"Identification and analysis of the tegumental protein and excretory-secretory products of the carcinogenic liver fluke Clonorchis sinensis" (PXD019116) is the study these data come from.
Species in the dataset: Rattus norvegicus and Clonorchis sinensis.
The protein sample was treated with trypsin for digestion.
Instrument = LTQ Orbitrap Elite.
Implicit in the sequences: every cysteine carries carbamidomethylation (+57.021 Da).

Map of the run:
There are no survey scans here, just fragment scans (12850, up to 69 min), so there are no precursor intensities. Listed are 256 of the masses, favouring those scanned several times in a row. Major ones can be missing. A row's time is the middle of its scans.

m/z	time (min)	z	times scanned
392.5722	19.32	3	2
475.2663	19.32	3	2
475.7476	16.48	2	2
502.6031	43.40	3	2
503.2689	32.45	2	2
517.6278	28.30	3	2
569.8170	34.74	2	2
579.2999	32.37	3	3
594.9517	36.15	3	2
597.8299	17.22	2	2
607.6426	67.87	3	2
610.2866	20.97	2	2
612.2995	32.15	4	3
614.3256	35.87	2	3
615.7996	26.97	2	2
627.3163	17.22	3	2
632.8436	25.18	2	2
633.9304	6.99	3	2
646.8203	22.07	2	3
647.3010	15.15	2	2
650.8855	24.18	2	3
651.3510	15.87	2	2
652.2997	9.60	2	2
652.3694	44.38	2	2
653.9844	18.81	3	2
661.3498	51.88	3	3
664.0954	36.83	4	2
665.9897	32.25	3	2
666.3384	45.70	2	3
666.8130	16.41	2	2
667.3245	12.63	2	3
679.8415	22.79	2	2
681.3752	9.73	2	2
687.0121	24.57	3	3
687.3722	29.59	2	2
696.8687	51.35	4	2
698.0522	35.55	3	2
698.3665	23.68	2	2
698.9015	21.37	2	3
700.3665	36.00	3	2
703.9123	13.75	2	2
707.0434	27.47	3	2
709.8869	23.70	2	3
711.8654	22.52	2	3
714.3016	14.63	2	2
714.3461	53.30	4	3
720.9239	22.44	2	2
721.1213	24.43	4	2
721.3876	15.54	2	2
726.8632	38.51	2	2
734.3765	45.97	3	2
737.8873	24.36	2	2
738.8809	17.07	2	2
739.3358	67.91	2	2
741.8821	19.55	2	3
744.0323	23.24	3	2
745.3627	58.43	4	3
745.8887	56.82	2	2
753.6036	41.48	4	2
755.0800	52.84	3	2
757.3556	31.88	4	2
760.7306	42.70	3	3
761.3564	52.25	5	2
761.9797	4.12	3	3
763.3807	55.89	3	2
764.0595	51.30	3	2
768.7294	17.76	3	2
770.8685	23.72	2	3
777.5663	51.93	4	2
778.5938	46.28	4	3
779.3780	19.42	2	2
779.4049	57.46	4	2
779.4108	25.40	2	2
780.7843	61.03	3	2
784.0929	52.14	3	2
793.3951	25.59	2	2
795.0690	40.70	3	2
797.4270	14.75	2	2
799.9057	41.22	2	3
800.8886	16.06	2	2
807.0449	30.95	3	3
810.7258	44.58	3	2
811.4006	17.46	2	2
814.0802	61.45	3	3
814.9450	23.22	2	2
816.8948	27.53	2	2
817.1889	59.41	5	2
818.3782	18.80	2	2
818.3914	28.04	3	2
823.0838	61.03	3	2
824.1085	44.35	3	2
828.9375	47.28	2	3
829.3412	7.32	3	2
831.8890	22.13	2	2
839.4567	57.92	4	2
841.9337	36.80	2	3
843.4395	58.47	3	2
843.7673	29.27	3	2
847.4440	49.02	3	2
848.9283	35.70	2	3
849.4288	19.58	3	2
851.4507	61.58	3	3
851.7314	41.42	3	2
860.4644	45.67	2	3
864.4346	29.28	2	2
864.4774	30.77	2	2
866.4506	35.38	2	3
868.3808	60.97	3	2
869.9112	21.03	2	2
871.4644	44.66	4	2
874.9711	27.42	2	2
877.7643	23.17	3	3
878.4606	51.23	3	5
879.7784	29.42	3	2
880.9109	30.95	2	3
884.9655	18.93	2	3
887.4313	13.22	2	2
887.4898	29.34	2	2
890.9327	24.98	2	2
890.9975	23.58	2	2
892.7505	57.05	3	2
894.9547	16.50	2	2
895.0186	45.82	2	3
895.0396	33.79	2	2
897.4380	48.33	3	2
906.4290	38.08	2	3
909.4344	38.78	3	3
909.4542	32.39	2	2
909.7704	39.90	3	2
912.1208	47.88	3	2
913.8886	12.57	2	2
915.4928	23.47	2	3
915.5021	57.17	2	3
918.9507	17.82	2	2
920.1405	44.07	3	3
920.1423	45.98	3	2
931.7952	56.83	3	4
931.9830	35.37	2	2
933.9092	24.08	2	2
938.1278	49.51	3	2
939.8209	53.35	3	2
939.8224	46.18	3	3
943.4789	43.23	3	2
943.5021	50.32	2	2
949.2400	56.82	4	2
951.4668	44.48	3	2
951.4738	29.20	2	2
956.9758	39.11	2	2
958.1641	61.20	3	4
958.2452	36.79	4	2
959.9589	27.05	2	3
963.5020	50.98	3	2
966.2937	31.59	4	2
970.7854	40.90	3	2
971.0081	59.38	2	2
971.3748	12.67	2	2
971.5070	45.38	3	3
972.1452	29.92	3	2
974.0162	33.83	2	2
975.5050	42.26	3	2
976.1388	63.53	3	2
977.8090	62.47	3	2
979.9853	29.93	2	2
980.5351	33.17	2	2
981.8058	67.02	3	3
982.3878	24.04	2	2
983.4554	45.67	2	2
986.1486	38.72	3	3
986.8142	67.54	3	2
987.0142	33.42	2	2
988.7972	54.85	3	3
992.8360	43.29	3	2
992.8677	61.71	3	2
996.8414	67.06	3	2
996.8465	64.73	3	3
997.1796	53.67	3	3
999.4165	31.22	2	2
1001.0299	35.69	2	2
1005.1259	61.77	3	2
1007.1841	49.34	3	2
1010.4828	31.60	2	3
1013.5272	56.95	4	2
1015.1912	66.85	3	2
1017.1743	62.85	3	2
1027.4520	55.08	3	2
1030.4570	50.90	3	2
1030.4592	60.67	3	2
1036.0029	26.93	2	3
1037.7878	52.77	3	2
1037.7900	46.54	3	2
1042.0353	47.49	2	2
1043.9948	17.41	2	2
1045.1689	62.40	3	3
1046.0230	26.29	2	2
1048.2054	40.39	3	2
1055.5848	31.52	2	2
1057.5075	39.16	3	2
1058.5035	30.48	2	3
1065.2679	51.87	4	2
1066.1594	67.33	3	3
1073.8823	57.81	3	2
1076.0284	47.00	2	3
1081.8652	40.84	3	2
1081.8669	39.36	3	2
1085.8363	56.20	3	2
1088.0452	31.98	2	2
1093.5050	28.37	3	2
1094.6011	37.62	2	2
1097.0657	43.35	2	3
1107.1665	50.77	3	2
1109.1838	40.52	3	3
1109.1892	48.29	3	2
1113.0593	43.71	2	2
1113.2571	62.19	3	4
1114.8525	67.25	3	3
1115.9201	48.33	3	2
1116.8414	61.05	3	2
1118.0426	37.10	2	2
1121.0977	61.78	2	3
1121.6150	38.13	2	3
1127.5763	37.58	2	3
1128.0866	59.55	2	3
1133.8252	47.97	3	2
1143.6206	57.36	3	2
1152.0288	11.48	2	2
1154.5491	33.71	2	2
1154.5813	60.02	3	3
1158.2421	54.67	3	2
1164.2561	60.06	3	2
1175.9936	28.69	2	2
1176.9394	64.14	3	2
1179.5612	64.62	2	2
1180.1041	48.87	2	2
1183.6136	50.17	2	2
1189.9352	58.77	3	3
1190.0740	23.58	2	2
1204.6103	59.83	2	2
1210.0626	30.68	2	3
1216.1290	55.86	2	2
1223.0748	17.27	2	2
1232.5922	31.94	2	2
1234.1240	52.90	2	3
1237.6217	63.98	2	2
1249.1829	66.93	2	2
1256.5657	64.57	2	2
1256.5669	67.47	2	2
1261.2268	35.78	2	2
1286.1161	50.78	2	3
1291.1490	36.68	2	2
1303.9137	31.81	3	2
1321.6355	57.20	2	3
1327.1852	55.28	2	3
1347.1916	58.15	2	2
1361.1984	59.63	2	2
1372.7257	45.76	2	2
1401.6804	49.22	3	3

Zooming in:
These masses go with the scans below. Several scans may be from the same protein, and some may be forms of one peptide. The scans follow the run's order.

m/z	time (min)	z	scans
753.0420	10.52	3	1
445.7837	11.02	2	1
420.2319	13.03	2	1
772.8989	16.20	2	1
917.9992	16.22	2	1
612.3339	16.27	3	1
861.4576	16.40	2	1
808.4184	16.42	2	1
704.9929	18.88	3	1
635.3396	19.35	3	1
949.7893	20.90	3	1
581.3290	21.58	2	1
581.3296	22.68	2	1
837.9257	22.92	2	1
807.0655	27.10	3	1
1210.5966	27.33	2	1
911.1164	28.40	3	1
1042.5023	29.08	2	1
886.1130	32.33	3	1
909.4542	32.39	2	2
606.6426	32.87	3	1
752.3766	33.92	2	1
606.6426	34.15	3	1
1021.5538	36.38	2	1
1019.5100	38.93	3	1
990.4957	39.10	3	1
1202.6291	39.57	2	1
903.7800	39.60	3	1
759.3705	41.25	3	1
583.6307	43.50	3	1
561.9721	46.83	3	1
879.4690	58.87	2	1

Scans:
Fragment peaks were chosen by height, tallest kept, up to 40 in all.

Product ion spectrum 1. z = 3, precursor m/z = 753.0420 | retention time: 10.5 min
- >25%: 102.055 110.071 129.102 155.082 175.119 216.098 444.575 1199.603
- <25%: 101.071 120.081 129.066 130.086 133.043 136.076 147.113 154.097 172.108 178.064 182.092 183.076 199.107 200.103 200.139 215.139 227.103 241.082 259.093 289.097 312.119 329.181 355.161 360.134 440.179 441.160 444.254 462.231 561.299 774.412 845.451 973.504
Possible peptides: {"QAEELCQAKPEQANVVSAER": "90%"}
What each peak is: a1 at 101.07, immonium E at 102.06, immonium C(cam) at 133.04, a2 at 172.11, y1 at 175.12, b2-H2O at 182.09, b2-NH3 at 183.08, b2 at 200.10, b3-NH3 at 312.12, internal PEQ at 355.16, internal CQA at 360.13, b4-H2O at 440.18, b4-NH3 at 441.16, y4 at 462.23, y5 at 561.30, y7 at 774.41, y8 at 845.45, y9 at 973.50, y11 at 1199.60

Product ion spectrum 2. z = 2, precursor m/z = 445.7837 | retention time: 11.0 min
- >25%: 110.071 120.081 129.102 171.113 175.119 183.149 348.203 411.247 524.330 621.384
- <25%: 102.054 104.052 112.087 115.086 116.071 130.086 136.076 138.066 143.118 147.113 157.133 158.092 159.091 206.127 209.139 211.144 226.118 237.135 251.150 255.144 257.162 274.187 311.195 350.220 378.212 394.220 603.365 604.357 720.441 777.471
Possible peptides: {"LGVPLHVR": "99%"}
What each peak is: immonium H at 110.07, immonium R-NH3 at 112.09, a2 at 143.12, y1-NH3 at 158.09, b2 at 171.11, y1 at 175.12, internal PL-CO at 183.15, internal HV-CO at 209.14, internal PL at 211.14, internal HV at 237.14, internal LH at 251.15, y2-NH3 at 257.16, y2 at 274.19, y5++ at 311.20, internal PLH at 348.20, internal LHV at 350.22, y3-NH3 at 394.22, y3 at 411.25, y4 at 524.33, y5-NH3 at 604.36, y5 at 621.38, y7 at 777.47

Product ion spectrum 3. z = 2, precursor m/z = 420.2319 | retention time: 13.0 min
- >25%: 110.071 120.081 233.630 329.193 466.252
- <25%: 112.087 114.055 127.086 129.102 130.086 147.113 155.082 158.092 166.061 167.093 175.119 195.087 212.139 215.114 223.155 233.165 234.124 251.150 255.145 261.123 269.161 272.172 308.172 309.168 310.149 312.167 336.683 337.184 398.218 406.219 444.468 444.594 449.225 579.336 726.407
Possible peptides: {"(ac)-AFIHGPR": "99%"}
What each peak is: immonium H at 110.07, immonium R-NH3 at 112.09, b1 at 114.06, immonium F at 120.08, internal GP-CO at 127.09, internal GP at 155.08, y1-NH3 at 158.09, internal HG-CO at 167.09, y1 at 175.12, internal HG at 195.09, internal IH-CO at 223.16, y4++ at 233.63, internal IH at 251.15, y2-NH3 at 255.15, b2 at 261.12, y2 at 272.17, internal IHG at 308.17, y3-NH3 at 312.17, y3 at 329.19, internal FIH at 398.22, y4-NH3 at 449.23, y4 at 466.25, y5 at 579.34, y6 at 726.41

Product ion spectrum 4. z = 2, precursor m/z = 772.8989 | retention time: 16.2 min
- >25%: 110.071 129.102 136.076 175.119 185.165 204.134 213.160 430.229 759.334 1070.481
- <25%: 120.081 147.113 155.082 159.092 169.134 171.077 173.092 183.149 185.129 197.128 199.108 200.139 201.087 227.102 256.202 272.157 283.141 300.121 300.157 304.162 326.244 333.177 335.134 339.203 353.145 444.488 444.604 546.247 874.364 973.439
Possible peptides: {"EASTEVNIASIPEGK": "75%"}
What each peak is: y1-H2O at 129.10, y1 at 147.11, a2 at 173.09, b2 at 201.09, y2 at 204.13, y3 at 333.18, y4 at 430.23

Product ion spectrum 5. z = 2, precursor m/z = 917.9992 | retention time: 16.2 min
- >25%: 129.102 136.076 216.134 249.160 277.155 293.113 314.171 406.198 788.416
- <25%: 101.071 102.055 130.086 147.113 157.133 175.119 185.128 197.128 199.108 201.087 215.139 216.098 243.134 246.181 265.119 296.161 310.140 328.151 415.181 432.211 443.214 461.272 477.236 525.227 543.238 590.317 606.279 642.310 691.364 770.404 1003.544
Possible peptides: {"IYELAEISKPTESQVK": "99%"}
What each peak is: immonium Q at 101.07, immonium E at 102.06, y1-H2O at 129.10, y1-NH3 at 130.09, immonium Y at 136.08, y1 at 147.11, internal LA-CO at 157.13, internal LA at 185.13, internal PT at 199.11, internal AE at 201.09, internal EL-CO at 215.14, internal SQ at 216.10, internal SK at 216.13, internal EL at 243.13, y2 at 246.18, a2 at 249.16, internal YE-CO at 265.12, b2 at 277.16, internal YE at 293.11, internal ELA-H2O at 296.16, internal PTE-H2O at 310.14, internal ELA at 314.17, internal PTE at 328.15, b3 at 406.20, internal PTES at 415.18, internal ELAE at 443.21, y4 at 461.27, internal YELA at 477.24, internal PTESQ at 543.24, b5 at 590.32, internal PTESQV at 642.31, y6 at 691.36, y7-H2O at 770.40, y7 at 788.42, y9 at 1003.54

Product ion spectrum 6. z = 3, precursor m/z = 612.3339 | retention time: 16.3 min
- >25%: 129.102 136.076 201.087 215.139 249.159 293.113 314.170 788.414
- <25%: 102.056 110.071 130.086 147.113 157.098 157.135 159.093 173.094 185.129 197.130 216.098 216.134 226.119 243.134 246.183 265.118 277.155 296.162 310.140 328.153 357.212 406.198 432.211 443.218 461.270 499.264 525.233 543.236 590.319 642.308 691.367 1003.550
The same neutral mass as scan 5, at another charge and at about the same time. Recurring here: that scan's b3, b5, y1, y2, y4, y6, y7 and y9.
Possible peptides: {"IYELAEISKPTESQVK": "99%"}
What each peak is: immonium E at 102.06, y1-H2O at 129.10, y1-NH3 at 130.09, immonium Y at 136.08, y1 at 147.11, internal LA-CO at 157.14, internal AE-CO at 173.09, internal LA at 185.13, internal AE at 201.09, internal EL-CO at 215.14, internal SQ at 216.10, internal SK at 216.13, internal EL at 243.13, y2 at 246.18, a2 at 249.16, internal YE-CO at 265.12, b2 at 277.16, internal YE at 293.11, internal ELA-H2O at 296.16, internal PTE-H2O at 310.14, internal ELA at 314.17, internal PTE at 328.15, y3-NH3 at 357.21, b3 at 406.20, y4 at 461.27, b5 at 590.32, internal PTESQV at 642.31, y6 at 691.37, y7 at 788.41, y9 at 1003.55

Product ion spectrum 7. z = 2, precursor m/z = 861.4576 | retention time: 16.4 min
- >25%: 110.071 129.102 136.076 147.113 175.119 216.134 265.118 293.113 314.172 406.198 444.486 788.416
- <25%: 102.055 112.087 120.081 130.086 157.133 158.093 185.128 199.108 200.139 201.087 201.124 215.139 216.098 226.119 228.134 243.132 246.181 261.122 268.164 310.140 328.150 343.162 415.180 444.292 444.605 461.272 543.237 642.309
Relative to scan 6, the neutral mass is about 113.08 Da lighter. Shared peaks include that scan's y1, y2, y4 and y7. Moved by the same mass: scan 6's b3 to 293.11 (b2 here).
Possible peptides: {"YELAEISKPTESQVK": "85%"}
What each peak is: immonium E at 102.06, y1-H2O at 129.10, y1-NH3 at 130.09, immonium Y at 136.08, y1 at 147.11, y2 at 246.18, a2 at 265.12, b2 at 293.11, internal PTE-H2O at 310.14, internal ELA at 314.17, internal PTE at 328.15, b3 at 406.20, internal PTES at 415.18, y4 at 461.27, internal PTESQ at 543.24, internal PTESQV at 642.31, y7 at 788.42

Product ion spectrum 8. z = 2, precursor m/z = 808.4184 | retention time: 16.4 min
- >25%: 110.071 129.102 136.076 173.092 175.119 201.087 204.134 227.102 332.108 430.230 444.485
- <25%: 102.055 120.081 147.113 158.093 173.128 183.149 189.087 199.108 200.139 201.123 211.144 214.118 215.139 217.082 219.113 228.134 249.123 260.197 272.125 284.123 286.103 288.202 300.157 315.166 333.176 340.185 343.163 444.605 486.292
Possible peptides: {"AEASTEVNIASIPEGK": "65%"}
What each peak is: immonium E at 102.06, y1-H2O at 129.10, y1 at 147.11, a2 at 173.09, b2 at 201.09, y2 at 204.13, b3 at 272.13, internal PEG at 284.12, y3-H2O at 315.17, y3 at 333.18, internal IPE at 340.19, internal EVN at 343.16, y4 at 430.23

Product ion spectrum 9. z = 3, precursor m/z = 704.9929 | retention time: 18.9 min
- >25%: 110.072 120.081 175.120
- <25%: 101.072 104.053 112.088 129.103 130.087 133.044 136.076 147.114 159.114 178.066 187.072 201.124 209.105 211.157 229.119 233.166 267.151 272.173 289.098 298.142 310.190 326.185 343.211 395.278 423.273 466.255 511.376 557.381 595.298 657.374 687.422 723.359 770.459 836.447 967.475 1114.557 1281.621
Possible peptides: {"IDSVCQEGEQMIQEGHPR": "99%"}
What each peak is: immonium Q at 101.07, immonium M at 104.05, immonium H at 110.07, immonium R-NH3 at 112.09, immonium C(cam) at 133.04, y1 at 175.12, a2 at 201.12, b2 at 229.12, y2 at 272.17, b3-H2O at 298.14, y4 at 466.26, y5 at 595.30, y6 at 723.36, y7 at 836.45, y8 at 967.48
Likely interfering peptide: FFDNDISQVPAR [z=2] - y3 at 343.21, y6 at 657.37, y7 at 770.46, y10 at 1114.56

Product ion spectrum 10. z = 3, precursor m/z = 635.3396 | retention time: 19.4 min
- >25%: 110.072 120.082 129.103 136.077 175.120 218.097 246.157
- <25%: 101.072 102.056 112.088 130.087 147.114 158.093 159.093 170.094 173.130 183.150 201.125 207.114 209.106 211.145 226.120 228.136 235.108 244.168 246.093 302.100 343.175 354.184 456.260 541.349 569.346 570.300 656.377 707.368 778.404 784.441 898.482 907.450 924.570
Possible peptides: {"RGEILSQNVEAHTFFR": "99%"}
What each peak is: immonium Q at 101.07, immonium E at 102.06, immonium H at 110.07, immonium R-NH3 at 112.09, immonium F at 120.08, y1-NH3 at 158.09, internal LS-CO at 173.13, y1 at 175.12, internal LS at 201.13, internal AH at 209.11, b3 at 343.18, y5++ at 354.18, b4 at 456.26, a5 at 541.35, b5 at 569.35, b6 at 656.38, y5 at 707.37, y6 at 778.40, b7 at 784.44, b8 at 898.48, y7 at 907.45

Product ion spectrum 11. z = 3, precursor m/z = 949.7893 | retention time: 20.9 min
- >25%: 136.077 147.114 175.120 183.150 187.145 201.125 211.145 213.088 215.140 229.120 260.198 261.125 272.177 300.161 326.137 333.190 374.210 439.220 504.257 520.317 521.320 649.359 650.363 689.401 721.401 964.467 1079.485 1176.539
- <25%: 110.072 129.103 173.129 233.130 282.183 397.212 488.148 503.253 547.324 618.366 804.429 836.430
Possible peptides: {"TIDQLHQQAATVSDYPDCDAATIASR": "90%"}
What each peak is: immonium H at 110.07, immonium Y at 136.08, internal TV-CO at 173.13, y1 at 175.12, a2 at 187.15, internal TV at 201.13, internal PD at 213.09, b2 at 215.14, internal ID at 229.12, internal YP-CO at 233.13, internal YP at 261.13, y3 at 333.19, internal PDCD at 488.15, y5 at 547.32, y6 at 618.37, y7 at 689.40, y8 at 804.43, b7 at 836.43, y9 at 964.47, y10 at 1079.49, y11 at 1176.54

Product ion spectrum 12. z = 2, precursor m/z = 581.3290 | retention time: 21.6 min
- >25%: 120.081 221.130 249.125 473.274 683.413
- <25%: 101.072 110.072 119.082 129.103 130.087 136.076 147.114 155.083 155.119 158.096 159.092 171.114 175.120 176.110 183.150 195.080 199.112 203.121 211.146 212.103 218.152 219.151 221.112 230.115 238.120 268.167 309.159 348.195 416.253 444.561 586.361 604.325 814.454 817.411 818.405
Possible peptides: {"TFVMPLGPTAK": "99%"}
What each peak is: immonium F at 120.08, y1-H2O at 129.10, y1-NH3 at 130.09, y1 at 147.11, internal GP at 155.08, internal LG at 171.11, internal PL-CO at 183.15, internal PL at 211.15, y2 at 218.15, a2 at 221.13, b2 at 249.13, internal PLG at 268.17, b3 at 348.20, y4 at 416.25, y5 at 473.27, y6 at 586.36, y7 at 683.41, y8 at 814.45

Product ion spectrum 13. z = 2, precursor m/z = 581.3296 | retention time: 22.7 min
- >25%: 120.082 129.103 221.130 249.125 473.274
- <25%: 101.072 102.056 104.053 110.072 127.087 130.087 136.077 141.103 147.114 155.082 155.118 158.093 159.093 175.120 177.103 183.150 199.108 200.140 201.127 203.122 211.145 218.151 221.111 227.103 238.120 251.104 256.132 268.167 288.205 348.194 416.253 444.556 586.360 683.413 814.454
Same precursor as scan 12. Recurring here: that scan's b3, y1, y2, y4, y5, y6, y7 and y8.
Possible peptides: {"TFVMPLGPTAK": "99%"}
What each peak is: immonium M at 104.05, immonium F at 120.08, internal GP-CO at 127.09, y1-H2O at 129.10, y1-NH3 at 130.09, y1 at 147.11, internal GP at 155.08, internal PL-CO at 183.15, internal PT at 199.11, y2-H2O at 200.14, y2-NH3 at 201.13, internal PL at 211.15, y2 at 218.15, a2 at 221.13, internal GPT-H2O at 238.12, b2 at 249.13, internal GPT at 256.13, internal PLG at 268.17, b3 at 348.19, y4 at 416.25, y5 at 473.27, y6 at 586.36, y7 at 683.41, y8 at 814.45

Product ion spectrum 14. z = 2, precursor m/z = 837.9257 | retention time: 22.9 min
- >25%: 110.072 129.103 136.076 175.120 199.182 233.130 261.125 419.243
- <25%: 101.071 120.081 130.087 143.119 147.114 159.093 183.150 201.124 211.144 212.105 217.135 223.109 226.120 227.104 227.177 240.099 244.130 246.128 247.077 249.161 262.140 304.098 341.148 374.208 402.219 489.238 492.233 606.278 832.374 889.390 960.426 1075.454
Possible peptides: {"LLPYLDAGPENTEDK": "99%"}
What each peak is: y1-H2O at 129.10, y1-NH3 at 130.09, immonium Y at 136.08, y1 at 147.11, a2 at 199.18, internal AGP at 226.12, b2 at 227.18, y2-H2O at 244.13, y2 at 262.14, internal PEN at 341.15, internal LPY at 374.21, internal PYLD at 489.24, y4 at 492.23, y5 at 606.28, y7 at 832.37, y8 at 889.39, y9 at 960.43, y10 at 1075.45

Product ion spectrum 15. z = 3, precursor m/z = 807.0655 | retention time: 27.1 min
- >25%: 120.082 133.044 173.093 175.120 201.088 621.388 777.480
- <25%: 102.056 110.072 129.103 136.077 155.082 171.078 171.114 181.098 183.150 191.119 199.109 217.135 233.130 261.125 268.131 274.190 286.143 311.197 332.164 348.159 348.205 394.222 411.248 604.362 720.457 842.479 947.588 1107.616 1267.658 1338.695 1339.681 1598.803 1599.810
Compared with scan 2, this peptide measures about 1528.62 Da heavier. Shared peaks include scan 2's y1, y2, y3, y5, y5++ and y7.
Possible peptides: {"AEFPTSTSPYACCGLGVPLHVR": "99%"}
What each peak is: immonium E at 102.06, immonium H at 110.07, immonium F at 120.08, immonium C(cam) at 133.04, immonium Y at 136.08, internal GL at 171.11, a2 at 173.09, y1 at 175.12, internal PT-H2O at 181.10, internal PT at 199.11, b2 at 201.09, internal PY-CO at 233.13, internal PY at 261.13, internal PTS-H2O at 268.13, y2 at 274.19, internal PTS at 286.14, y5++ at 311.20, internal PYA at 332.16, b3 at 348.16, internal PLH at 348.21, y3-NH3 at 394.22, y3 at 411.25, y5-NH3 at 604.36, y5 at 621.39, y6 at 720.46, y7 at 777.48, y9 at 947.59, y10 at 1107.62, y11 at 1267.66, y12 at 1338.70, y14 at 1598.80, y14 13C at 1599.81

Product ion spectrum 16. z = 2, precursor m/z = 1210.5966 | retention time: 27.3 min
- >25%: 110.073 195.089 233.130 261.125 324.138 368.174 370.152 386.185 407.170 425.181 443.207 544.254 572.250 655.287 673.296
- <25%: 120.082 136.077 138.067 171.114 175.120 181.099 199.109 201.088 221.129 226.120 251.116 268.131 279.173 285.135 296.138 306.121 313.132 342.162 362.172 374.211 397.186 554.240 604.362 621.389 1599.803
Possible peptides: {"AEFPTSTSPYACCGLGVPLHVR via the M+1 peak": "40%"}
What each peak is: immonium H at 110.07, immonium F at 120.08, immonium Y at 136.08, y1 at 175.12, b2 at 201.09, y5-NH3 at 604.36, y5 at 621.39

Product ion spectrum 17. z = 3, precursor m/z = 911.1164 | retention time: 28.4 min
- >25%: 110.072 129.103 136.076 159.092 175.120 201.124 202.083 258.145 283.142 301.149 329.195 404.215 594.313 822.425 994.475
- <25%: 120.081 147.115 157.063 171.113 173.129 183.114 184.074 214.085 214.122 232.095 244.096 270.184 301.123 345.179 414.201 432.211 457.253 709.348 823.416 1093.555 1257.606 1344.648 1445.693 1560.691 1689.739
Possible peptides: {"ISSSGLVVNSVEDTSYVGDLDHQPGR": "90%"}
What each peak is: immonium H at 110.07, immonium Y at 136.08, internal GL at 171.11, a2 at 173.13, y1 at 175.12, b2-H2O at 183.11, internal NS-H2O at 184.07, b2 at 201.12, internal NS at 202.08, internal SSG-H2O at 214.09, internal SSG at 232.10, internal SGL at 258.15, internal GLV at 270.18, internal QPG at 283.14, y3 at 329.20, internal SSGL at 345.18, a5 at 404.22, b5-H2O at 414.20, b5 at 432.21, y4 at 457.25, y5 at 594.31, y6 at 709.35, y7 at 822.43, y9 at 994.48, y24-NH3++ at 1257.61

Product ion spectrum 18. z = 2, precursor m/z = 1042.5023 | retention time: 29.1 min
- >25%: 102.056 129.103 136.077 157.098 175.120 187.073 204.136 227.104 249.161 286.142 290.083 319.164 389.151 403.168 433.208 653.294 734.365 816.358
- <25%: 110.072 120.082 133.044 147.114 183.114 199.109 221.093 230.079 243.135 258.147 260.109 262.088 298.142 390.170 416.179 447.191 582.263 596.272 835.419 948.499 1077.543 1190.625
Possible peptides: {"VGEVCELIAAPEYGYNDGK": "99%"}
What each peak is: immonium E at 102.06, a2 at 129.10, immonium C(cam) at 133.04, immonium Y at 136.08, y1 at 147.11, b2 at 157.10, internal GE at 187.07, internal PE-CO at 199.11, y2 at 204.14, internal YG at 221.09, internal PE at 227.10, internal ND at 230.08, internal EL at 243.14, a3 at 258.15, internal VC at 260.11, internal CE-CO at 262.09, b3 at 286.14, internal CE at 290.08, internal APE at 298.14, y3 at 319.16, internal EVC at 389.15, internal PEY at 390.17, internal CEL at 403.17, y4-NH3 at 416.18, y4 at 433.21, internal PEYG at 447.19, y5 at 596.27, y6 at 653.29, y7 at 816.36

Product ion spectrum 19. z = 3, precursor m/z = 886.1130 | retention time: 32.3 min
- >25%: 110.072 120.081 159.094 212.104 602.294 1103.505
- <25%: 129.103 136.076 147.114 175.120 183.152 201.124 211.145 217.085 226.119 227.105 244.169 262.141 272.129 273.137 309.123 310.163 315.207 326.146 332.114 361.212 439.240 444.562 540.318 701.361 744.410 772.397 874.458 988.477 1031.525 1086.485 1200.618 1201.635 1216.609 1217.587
Possible peptides: {"RTQTDVASEDIPNNLQEAEALVDK": "90%"}
What each peak is: y1-H2O at 129.10, y1 at 147.11, y2 at 262.14, internal AEA at 272.13, internal PNN at 326.15, internal SED at 332.11, y3 at 361.21, b5 at 602.29, b6 at 701.36, a7 at 744.41, b7 at 772.40, y8 at 874.46, b9 at 988.48, b10-NH3 at 1086.49, b10 at 1103.51

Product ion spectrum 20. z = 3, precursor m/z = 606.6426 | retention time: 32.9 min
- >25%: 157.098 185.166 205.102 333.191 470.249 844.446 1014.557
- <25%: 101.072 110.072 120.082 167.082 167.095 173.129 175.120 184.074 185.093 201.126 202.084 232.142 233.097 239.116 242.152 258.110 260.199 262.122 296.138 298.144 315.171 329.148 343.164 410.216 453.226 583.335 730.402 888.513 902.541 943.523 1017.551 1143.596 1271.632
Possible peptides: {"TMNSLQEAVNFIHTGR": "99%"}
What each peak is: immonium Q at 101.07, immonium H at 110.07, immonium F at 120.08, internal SL-CO at 173.13, y1 at 175.12, internal NS-H2O at 184.07, internal SL at 201.13, internal NS at 202.08, a2 at 205.10, y2 at 232.14, b2 at 233.10, internal HT at 239.12, internal LQ at 242.15, internal QE at 258.11, internal NF at 262.12, internal HTG at 296.14, internal QEA at 329.15, y3 at 333.19, y4-NH3 at 453.23, y4 at 470.25, y5 at 583.34, y6 at 730.40, y7 at 844.45, y8 at 943.52, y9 at 1014.56, y10 at 1143.60

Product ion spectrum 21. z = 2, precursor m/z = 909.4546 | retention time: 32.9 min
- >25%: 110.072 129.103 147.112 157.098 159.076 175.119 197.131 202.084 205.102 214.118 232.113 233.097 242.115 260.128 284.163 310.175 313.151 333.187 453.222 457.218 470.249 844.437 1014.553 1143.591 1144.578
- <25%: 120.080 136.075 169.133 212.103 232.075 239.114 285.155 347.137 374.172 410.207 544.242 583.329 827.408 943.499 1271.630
The same neutral mass as scan 20, in a different charge state and at about the same time. Shared peaks include that scan's b2, y1, y3, y4, y5, y7, y9 and y10.
Possible peptides: {"TMNSLQEAVNFIHTGR": "99%"}
What each peak is: immonium H at 110.07, immonium F at 120.08, internal TG at 159.08, y1 at 175.12, a2 at 205.10, internal VN at 214.12, b2 at 233.10, internal HT at 239.11, internal AVN at 285.16, y3 at 333.19, b3 at 347.14, y4-NH3 at 453.22, y4 at 470.25, y5 at 583.33, y7-NH3 at 827.41, y7 at 844.44, y8 at 943.50, y9 at 1014.55, y10 at 1143.59, y11 at 1271.63

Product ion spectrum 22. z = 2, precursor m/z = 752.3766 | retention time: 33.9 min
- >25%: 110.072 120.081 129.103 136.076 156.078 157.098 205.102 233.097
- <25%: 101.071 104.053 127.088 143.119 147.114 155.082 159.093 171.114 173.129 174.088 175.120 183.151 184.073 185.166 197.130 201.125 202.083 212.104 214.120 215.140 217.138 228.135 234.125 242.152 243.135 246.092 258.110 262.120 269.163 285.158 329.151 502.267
Possible peptides: not identified

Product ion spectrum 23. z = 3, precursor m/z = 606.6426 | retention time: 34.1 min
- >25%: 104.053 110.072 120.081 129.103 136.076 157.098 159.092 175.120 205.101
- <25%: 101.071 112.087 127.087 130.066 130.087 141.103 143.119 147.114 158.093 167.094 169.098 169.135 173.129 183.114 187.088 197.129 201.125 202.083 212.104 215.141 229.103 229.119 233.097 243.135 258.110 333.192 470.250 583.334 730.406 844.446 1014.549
The same precursor as scan 20. The peaks in common include scan 20's b2, y1, y3, y4, y5, y6, y7 and y9.
Possible peptides: {"TMNSLQEAVNFIHTGR": "99%"}
What each peak is: immonium Q at 101.07, immonium M at 104.05, immonium H at 110.07, immonium R-NH3 at 112.09, immonium F at 120.08, y1-NH3 at 158.09, internal SL-CO at 173.13, y1 at 175.12, internal SL-H2O at 183.11, internal SL at 201.13, internal NS at 202.08, a2 at 205.10, b2 at 233.10, internal QE at 258.11, y3 at 333.19, y4 at 470.25, y5 at 583.33, y6 at 730.41, y7 at 844.45, y9 at 1014.55

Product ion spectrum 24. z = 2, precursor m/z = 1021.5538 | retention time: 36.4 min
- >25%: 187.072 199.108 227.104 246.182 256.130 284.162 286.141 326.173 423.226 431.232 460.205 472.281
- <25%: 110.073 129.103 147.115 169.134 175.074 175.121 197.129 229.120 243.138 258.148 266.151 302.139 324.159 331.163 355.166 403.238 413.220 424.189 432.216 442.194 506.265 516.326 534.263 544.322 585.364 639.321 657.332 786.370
Possible peptides: {"SSVGEVIEPEPVSFIPEVK": "90%"}
What each peak is: y1-H2O at 129.10, y1 at 147.12, b2 at 175.07, y2 at 246.18, b3-H2O at 256.13, internal PVS-H2O at 266.15, internal PVS at 284.16, internal VGE at 286.14, internal PEP at 324.16, internal EPV at 326.17, b4 at 331.16, internal PEPV at 423.23, internal PVSF at 431.23, b5-H2O at 442.19, b5 at 460.21, y4 at 472.28, y5 at 585.36, internal PEPVSF at 657.33

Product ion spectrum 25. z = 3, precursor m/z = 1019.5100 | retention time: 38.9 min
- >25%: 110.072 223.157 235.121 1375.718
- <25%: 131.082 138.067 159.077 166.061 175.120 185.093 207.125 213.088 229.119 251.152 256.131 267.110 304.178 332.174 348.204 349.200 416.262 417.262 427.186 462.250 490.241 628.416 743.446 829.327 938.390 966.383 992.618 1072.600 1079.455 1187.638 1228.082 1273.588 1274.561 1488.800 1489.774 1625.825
Possible peptides: {"SAPPHIPDVDDSAEHISTDTLDDLVQIR": "90%"}
What each peak is: immonium H at 110.07, a2 at 131.08, b2 at 159.08, y1 at 175.12, internal PD-CO at 185.09, internal PH-CO at 207.13, internal PD at 213.09, internal HI-CO at 223.16, internal LD at 229.12, internal PH at 235.12, internal HI at 251.15, b3 at 256.13, internal EH at 267.11, internal PPH at 332.17, internal PHI at 348.20, y3 at 416.26, internal PDVD at 427.19, a5 at 462.25, b5 at 490.24, y5 at 628.42, y6 at 743.45, y9 at 1072.60, y10 at 1187.64, y12 at 1375.72, y13 at 1488.80, y14 at 1625.83

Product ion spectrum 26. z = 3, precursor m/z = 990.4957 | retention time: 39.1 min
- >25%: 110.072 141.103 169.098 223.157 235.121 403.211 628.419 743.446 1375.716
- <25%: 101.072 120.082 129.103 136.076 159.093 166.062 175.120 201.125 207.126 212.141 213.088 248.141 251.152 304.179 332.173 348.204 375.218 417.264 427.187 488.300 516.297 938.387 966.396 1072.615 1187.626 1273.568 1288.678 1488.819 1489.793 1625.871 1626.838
Against scan 25, the neutral mass is about 87.04 Da lighter. Recurring here: that scan's y1, y5, y6, y9, y10, y12 and y13.
Possible peptides: {"APPHIPDVDDSAEHISTDTLDDLVQIR": "90%"}
What each peak is: immonium Q at 101.07, immonium H at 110.07, a2 at 141.10, b2 at 169.10, y1 at 175.12, internal IS at 201.13, internal PH-CO at 207.13, internal PD at 213.09, internal HI-CO at 223.16, internal PH at 235.12, b3-H2O at 248.14, internal HI at 251.15, internal PPH at 332.17, internal PHI at 348.20, a4 at 375.22, b4 at 403.21, internal PDVD at 427.19, a5 at 488.30, b5 at 516.30, y5 at 628.42, y6 at 743.45, y9 at 1072.62, y10 at 1187.63, y11 at 1288.68, y12 at 1375.72, y13 at 1488.82, y14 at 1625.87

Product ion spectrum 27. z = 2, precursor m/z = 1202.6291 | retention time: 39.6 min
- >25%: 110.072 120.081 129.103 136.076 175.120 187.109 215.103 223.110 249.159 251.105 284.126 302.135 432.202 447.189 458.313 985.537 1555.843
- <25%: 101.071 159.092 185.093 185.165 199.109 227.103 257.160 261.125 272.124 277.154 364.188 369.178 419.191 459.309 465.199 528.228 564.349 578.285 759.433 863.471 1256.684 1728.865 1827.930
Possible peptides: {"DVSYIVGDPTTSAIPESVDLAVR": "90%"}
What each peak is: immonium Y at 136.08, y1 at 175.12, a2 at 187.11, internal PT at 199.11, b2 at 215.10, internal SY-CO at 223.11, internal PE at 227.10, internal YI-CO at 249.16, internal SY at 251.11, y2-NH3 at 257.16, internal VGD at 272.12, internal YI at 277.15, b3-H2O at 284.13, b3 at 302.14, internal SYI at 364.19, internal VGDP at 369.18, b4-H2O at 447.19, y4 at 458.31, b4 at 465.20, b5 at 578.29, y7 at 759.43, y9 at 985.54, y12 at 1256.68, y15 at 1555.84

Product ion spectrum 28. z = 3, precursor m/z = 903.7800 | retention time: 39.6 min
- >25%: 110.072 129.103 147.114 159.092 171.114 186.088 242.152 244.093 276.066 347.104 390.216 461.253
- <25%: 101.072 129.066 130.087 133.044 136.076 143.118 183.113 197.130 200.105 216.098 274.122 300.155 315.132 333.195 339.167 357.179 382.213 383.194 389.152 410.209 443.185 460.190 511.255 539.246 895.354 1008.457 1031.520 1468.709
Possible peptides: {"IGAANELCDALIDQGHGEAAEIAGWK": "90%"}
What each peak is: immonium Q at 101.07, immonium H at 110.07, internal GA at 129.07, y1-H2O at 129.10, y1-NH3 at 130.09, immonium C(cam) at 133.04, a2 at 143.12, y1 at 147.11, immonium W at 159.09, b2 at 171.11, internal AN at 186.09, internal GAA at 200.11, internal NE-CO at 216.10, b3 at 242.15, internal NE at 244.09, internal LC at 274.12, internal CD at 276.07, internal DAL at 300.16, internal ANE at 315.13, y2 at 333.20, internal NEL-H2O at 339.17, internal CDA at 347.10, internal NEL at 357.18, internal LCD at 389.15, y3 at 390.22, b5-NH3 at 410.21, internal LCDA at 460.19, y4 at 461.25, b6-NH3 at 539.25, y10 at 1031.52

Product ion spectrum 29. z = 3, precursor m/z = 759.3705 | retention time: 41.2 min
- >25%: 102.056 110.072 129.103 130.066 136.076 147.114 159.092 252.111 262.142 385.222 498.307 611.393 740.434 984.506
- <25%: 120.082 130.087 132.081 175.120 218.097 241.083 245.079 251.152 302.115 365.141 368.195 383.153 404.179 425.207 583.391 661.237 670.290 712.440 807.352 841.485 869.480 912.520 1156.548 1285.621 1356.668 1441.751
Possible peptides: {"RLDLIEEDWDALHNMYDK": "99%"}
What each peak is: immonium E at 102.06, immonium H at 110.07, y1-H2O at 129.10, y1-NH3 at 130.09, immonium Y at 136.08, y1 at 147.11, immonium W at 159.09, internal ED at 245.08, internal LH at 251.15, internal HN at 252.11, y2 at 262.14, internal DW at 302.12, b3-NH3 at 368.20, internal HNM at 383.15, b3 at 385.22, y6++ at 404.18, y3 at 425.21, b4 at 498.31, b5 at 611.39, y5 at 670.29, a6 at 712.44, b6 at 740.43, y6 at 807.35, a7 at 841.49, b7 at 869.48, b8 at 984.51, b10 at 1285.62

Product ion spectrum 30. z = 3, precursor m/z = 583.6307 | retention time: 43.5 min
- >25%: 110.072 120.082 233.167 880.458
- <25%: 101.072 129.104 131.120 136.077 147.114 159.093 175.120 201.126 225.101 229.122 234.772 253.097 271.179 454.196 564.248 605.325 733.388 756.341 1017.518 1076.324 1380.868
Possible peptides: {"FLQDLDHFQMWLR": "90%"}
What each peak is: immonium Q at 101.07, immonium H at 110.07, immonium F at 120.08, immonium W at 159.09, y1 at 175.12, internal DL-CO at 201.13, internal DH-CO at 225.10, internal DL at 229.12, a2 at 233.17, internal DH at 253.10, y2-NH3 at 271.18, y4 at 605.33, y5 at 733.39, y6 at 880.46, y7 at 1017.52

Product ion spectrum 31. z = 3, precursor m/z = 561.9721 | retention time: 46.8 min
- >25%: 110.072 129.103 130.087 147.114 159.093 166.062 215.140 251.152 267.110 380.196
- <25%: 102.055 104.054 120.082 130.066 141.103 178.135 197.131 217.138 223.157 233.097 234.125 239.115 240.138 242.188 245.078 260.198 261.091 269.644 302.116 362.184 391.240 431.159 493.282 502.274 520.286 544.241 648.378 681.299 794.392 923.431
Possible peptides: {"IHELWDELKEMLK": "99%"}
What each peak is: immonium E at 102.06, immonium M at 104.05, immonium H at 110.07, y1-H2O at 129.10, y1-NH3 at 130.09, y1 at 147.11, immonium W at 159.09, a2 at 223.16, internal EM-CO at 233.10, internal HE-CO at 239.12, y2-H2O at 242.19, internal DE at 245.08, b2 at 251.15, y2 at 260.20, internal EM at 261.09, internal HE at 267.11, internal WD at 302.12, b3-H2O at 362.18, b3 at 380.20, y3 at 391.24, internal WDE at 431.16, b4 at 493.28, y4-H2O at 502.27, y4 at 520.29, internal ELWD at 544.24, y5 at 648.38, b6 at 794.39, b7 at 923.43

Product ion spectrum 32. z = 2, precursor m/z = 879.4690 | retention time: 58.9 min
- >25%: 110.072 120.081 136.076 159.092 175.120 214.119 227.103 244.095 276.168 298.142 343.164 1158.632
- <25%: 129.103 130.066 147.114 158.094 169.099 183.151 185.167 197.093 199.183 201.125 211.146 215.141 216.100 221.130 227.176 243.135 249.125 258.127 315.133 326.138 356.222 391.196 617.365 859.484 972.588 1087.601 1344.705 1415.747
Possible peptides: {"VNEAWADLLELIDTR": "99%"}
What each peak is: y1-NH3 at 158.09, immonium W at 159.09, y1 at 175.12, b2-NH3 at 197.09, internal LL-CO at 199.18, b2 at 214.12, internal LE-CO at 215.14, internal NE-CO at 216.10, internal LL at 227.18, internal LE at 243.14, internal NE at 244.10, internal AW at 258.13, y2 at 276.17, internal NEA at 315.13, b3-NH3 at 326.14, b3 at 343.16, internal LLE at 356.22, y3 at 391.20, y5 at 617.37, y7 at 859.48, y8 at 972.59, y9 at 1087.60, y10 at 1158.63, y11 at 1344.71, y12 at 1415.75

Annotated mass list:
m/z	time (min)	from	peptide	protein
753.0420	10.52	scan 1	QAEELCQAKPEQANVVSAER	Spectrin beta chain (A0A419PFY3)
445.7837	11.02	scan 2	LGVPLHVR	Cytochrome b-c1 complex subunit Rieske, mitochondrial (A0A8T1M632)
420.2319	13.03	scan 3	(ac)-AFIHGPR	Cytochrome b-c1 complex subunit Rieske, mitochondrial (A0A8T1M632)
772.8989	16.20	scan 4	EASTEVNIASIPEGK (uncertain)	Cytochrome b-c1 complex subunit Rieske, mitochondrial (A0A8T1M632), if the peptide is right
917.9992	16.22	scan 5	IYELAEISKPTESQVK	Uncharacterized protein (A0A3R7G318)
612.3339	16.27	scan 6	IYELAEISKPTESQVK	Uncharacterized protein (A0A3R7G318)
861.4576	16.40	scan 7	YELAEISKPTESQVK	Uncharacterized protein (A0A3R7G318)
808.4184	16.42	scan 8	AEASTEVNIASIPEGK (uncertain)	Cytochrome b-c1 complex subunit Rieske, mitochondrial (A0A8T1M632), if the peptide is right
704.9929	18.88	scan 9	IDSVCQEGEQMIQEGHPR	Spectrin beta chain (A0A419PFY3)
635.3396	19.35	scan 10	RGEILSQNVEAHTFFR	Spectrin beta chain (A0A419PFY3)
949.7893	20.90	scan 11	TIDQLHQQAATVSDYPDCDAATIASR	Spectrin beta chain (A0A419PFY3)
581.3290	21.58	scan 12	TFVMPLGPTAK	Cytochrome b-c1 complex subunit Rieske, mitochondrial (A0A8T1M632)
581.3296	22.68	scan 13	TFVMPLGPTAK	Cytochrome b-c1 complex subunit Rieske, mitochondrial (A0A8T1M632)
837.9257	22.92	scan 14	LLPYLDAGPENTEDK	Uncharacterized protein (A0A3R7G318)
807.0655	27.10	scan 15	AEFPTSTSPYACCGLGVPLHVR	Cytochrome b-c1 complex subunit Rieske, mitochondrial (A0A8T1M632)
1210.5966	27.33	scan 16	AEFPTSTSPYACCGLGVPLHVR via the M+1 peak (only a guess)	Cytochrome b-c1 complex subunit Rieske, mitochondrial (A0A8T1M632), if the peptide is right
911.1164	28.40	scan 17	ISSSGLVVNSVEDTSYVGDLDHQPGR	Uncharacterized protein (A0A3R7G318)
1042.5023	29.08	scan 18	VGEVCELIAAPEYGYNDGK	peptidylprolyl isomerase (H2KQW6)
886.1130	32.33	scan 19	RTQTDVASEDIPNNLQEAEALVDK	Spectrin beta chain (A0A419PFY3)
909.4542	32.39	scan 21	TMNSLQEAVNFIHTGR	Uncharacterized protein (A0A3R7G318)
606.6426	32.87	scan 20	TMNSLQEAVNFIHTGR	Uncharacterized protein (A0A3R7G318)
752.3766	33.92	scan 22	unlabelled	-
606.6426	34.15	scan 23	TMNSLQEAVNFIHTGR	Uncharacterized protein (A0A3R7G318)
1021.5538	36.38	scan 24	SSVGEVIEPEPVSFIPEVK	Uncharacterized protein (A0A3R7G318)
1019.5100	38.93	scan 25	SAPPHIPDVDDSAEHISTDTLDDLVQIR	Uncharacterized protein (A0A3R7G318)
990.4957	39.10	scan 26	APPHIPDVDDSAEHISTDTLDDLVQIR	Uncharacterized protein (A0A3R7G318)
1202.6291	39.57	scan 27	DVSYIVGDPTTSAIPESVDLAVR	peptidylprolyl isomerase (H2KQW6)
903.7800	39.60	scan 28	IGAANELCDALIDQGHGEAAEIAGWK	Spectrin beta chain (A0A419PFY3)
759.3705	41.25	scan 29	RLDLIEEDWDALHNMYDK	Spectrin beta chain (A0A419PFY3)
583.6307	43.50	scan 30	FLQDLDHFQMWLR	Spectrin beta chain (A0A419PFY3)
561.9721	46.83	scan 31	IHELWDELKEMLK	Spectrin beta chain (A0A419PFY3)
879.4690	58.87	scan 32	VNEAWADLLELIDTR	Spectrin beta chain (A0A419PFY3)

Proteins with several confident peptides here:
- Scans 1, 9, 10, 11, 19, 28, 29, 30, 31 and 32: 10 peptides of Spectrin beta chain (CSKR_100645, A0A419PFY3). These scans cover residues 803-828, 1022-1041, 1044-1056, 1071-1107, 1147-1180, 1551-1568, 1764-1789 and 1792-1806 of its 2331 residues.
- Scans 2, 3, 12, 13 and 15: 4 peptides of Cytochrome b-c1 complex subunit Rieske, mitochondrial (CSKR_108053, A0A8T1M632). These scans cover residues 2-8, 51-72 and 131-141 of its 271 residues. Scans 4, 8 and 16 may belong here too.
- Scans 5, 6, 7, 14, 17, 20, 21, 23, 24, 25 and 26: 8 peptides of Uncharacterized protein (CSKR_101911, A0A3R7G318). These scans cover residues 8-22, 57-72, 165-180, 236-282 and 360-385 of its 459 residues.
- Scans 18 and 27: 2 peptides of peptidylprolyl isomerase (CLF_104902, H2KQW6). These scans cover residues 95-113 and 174-196 of its 452 residues.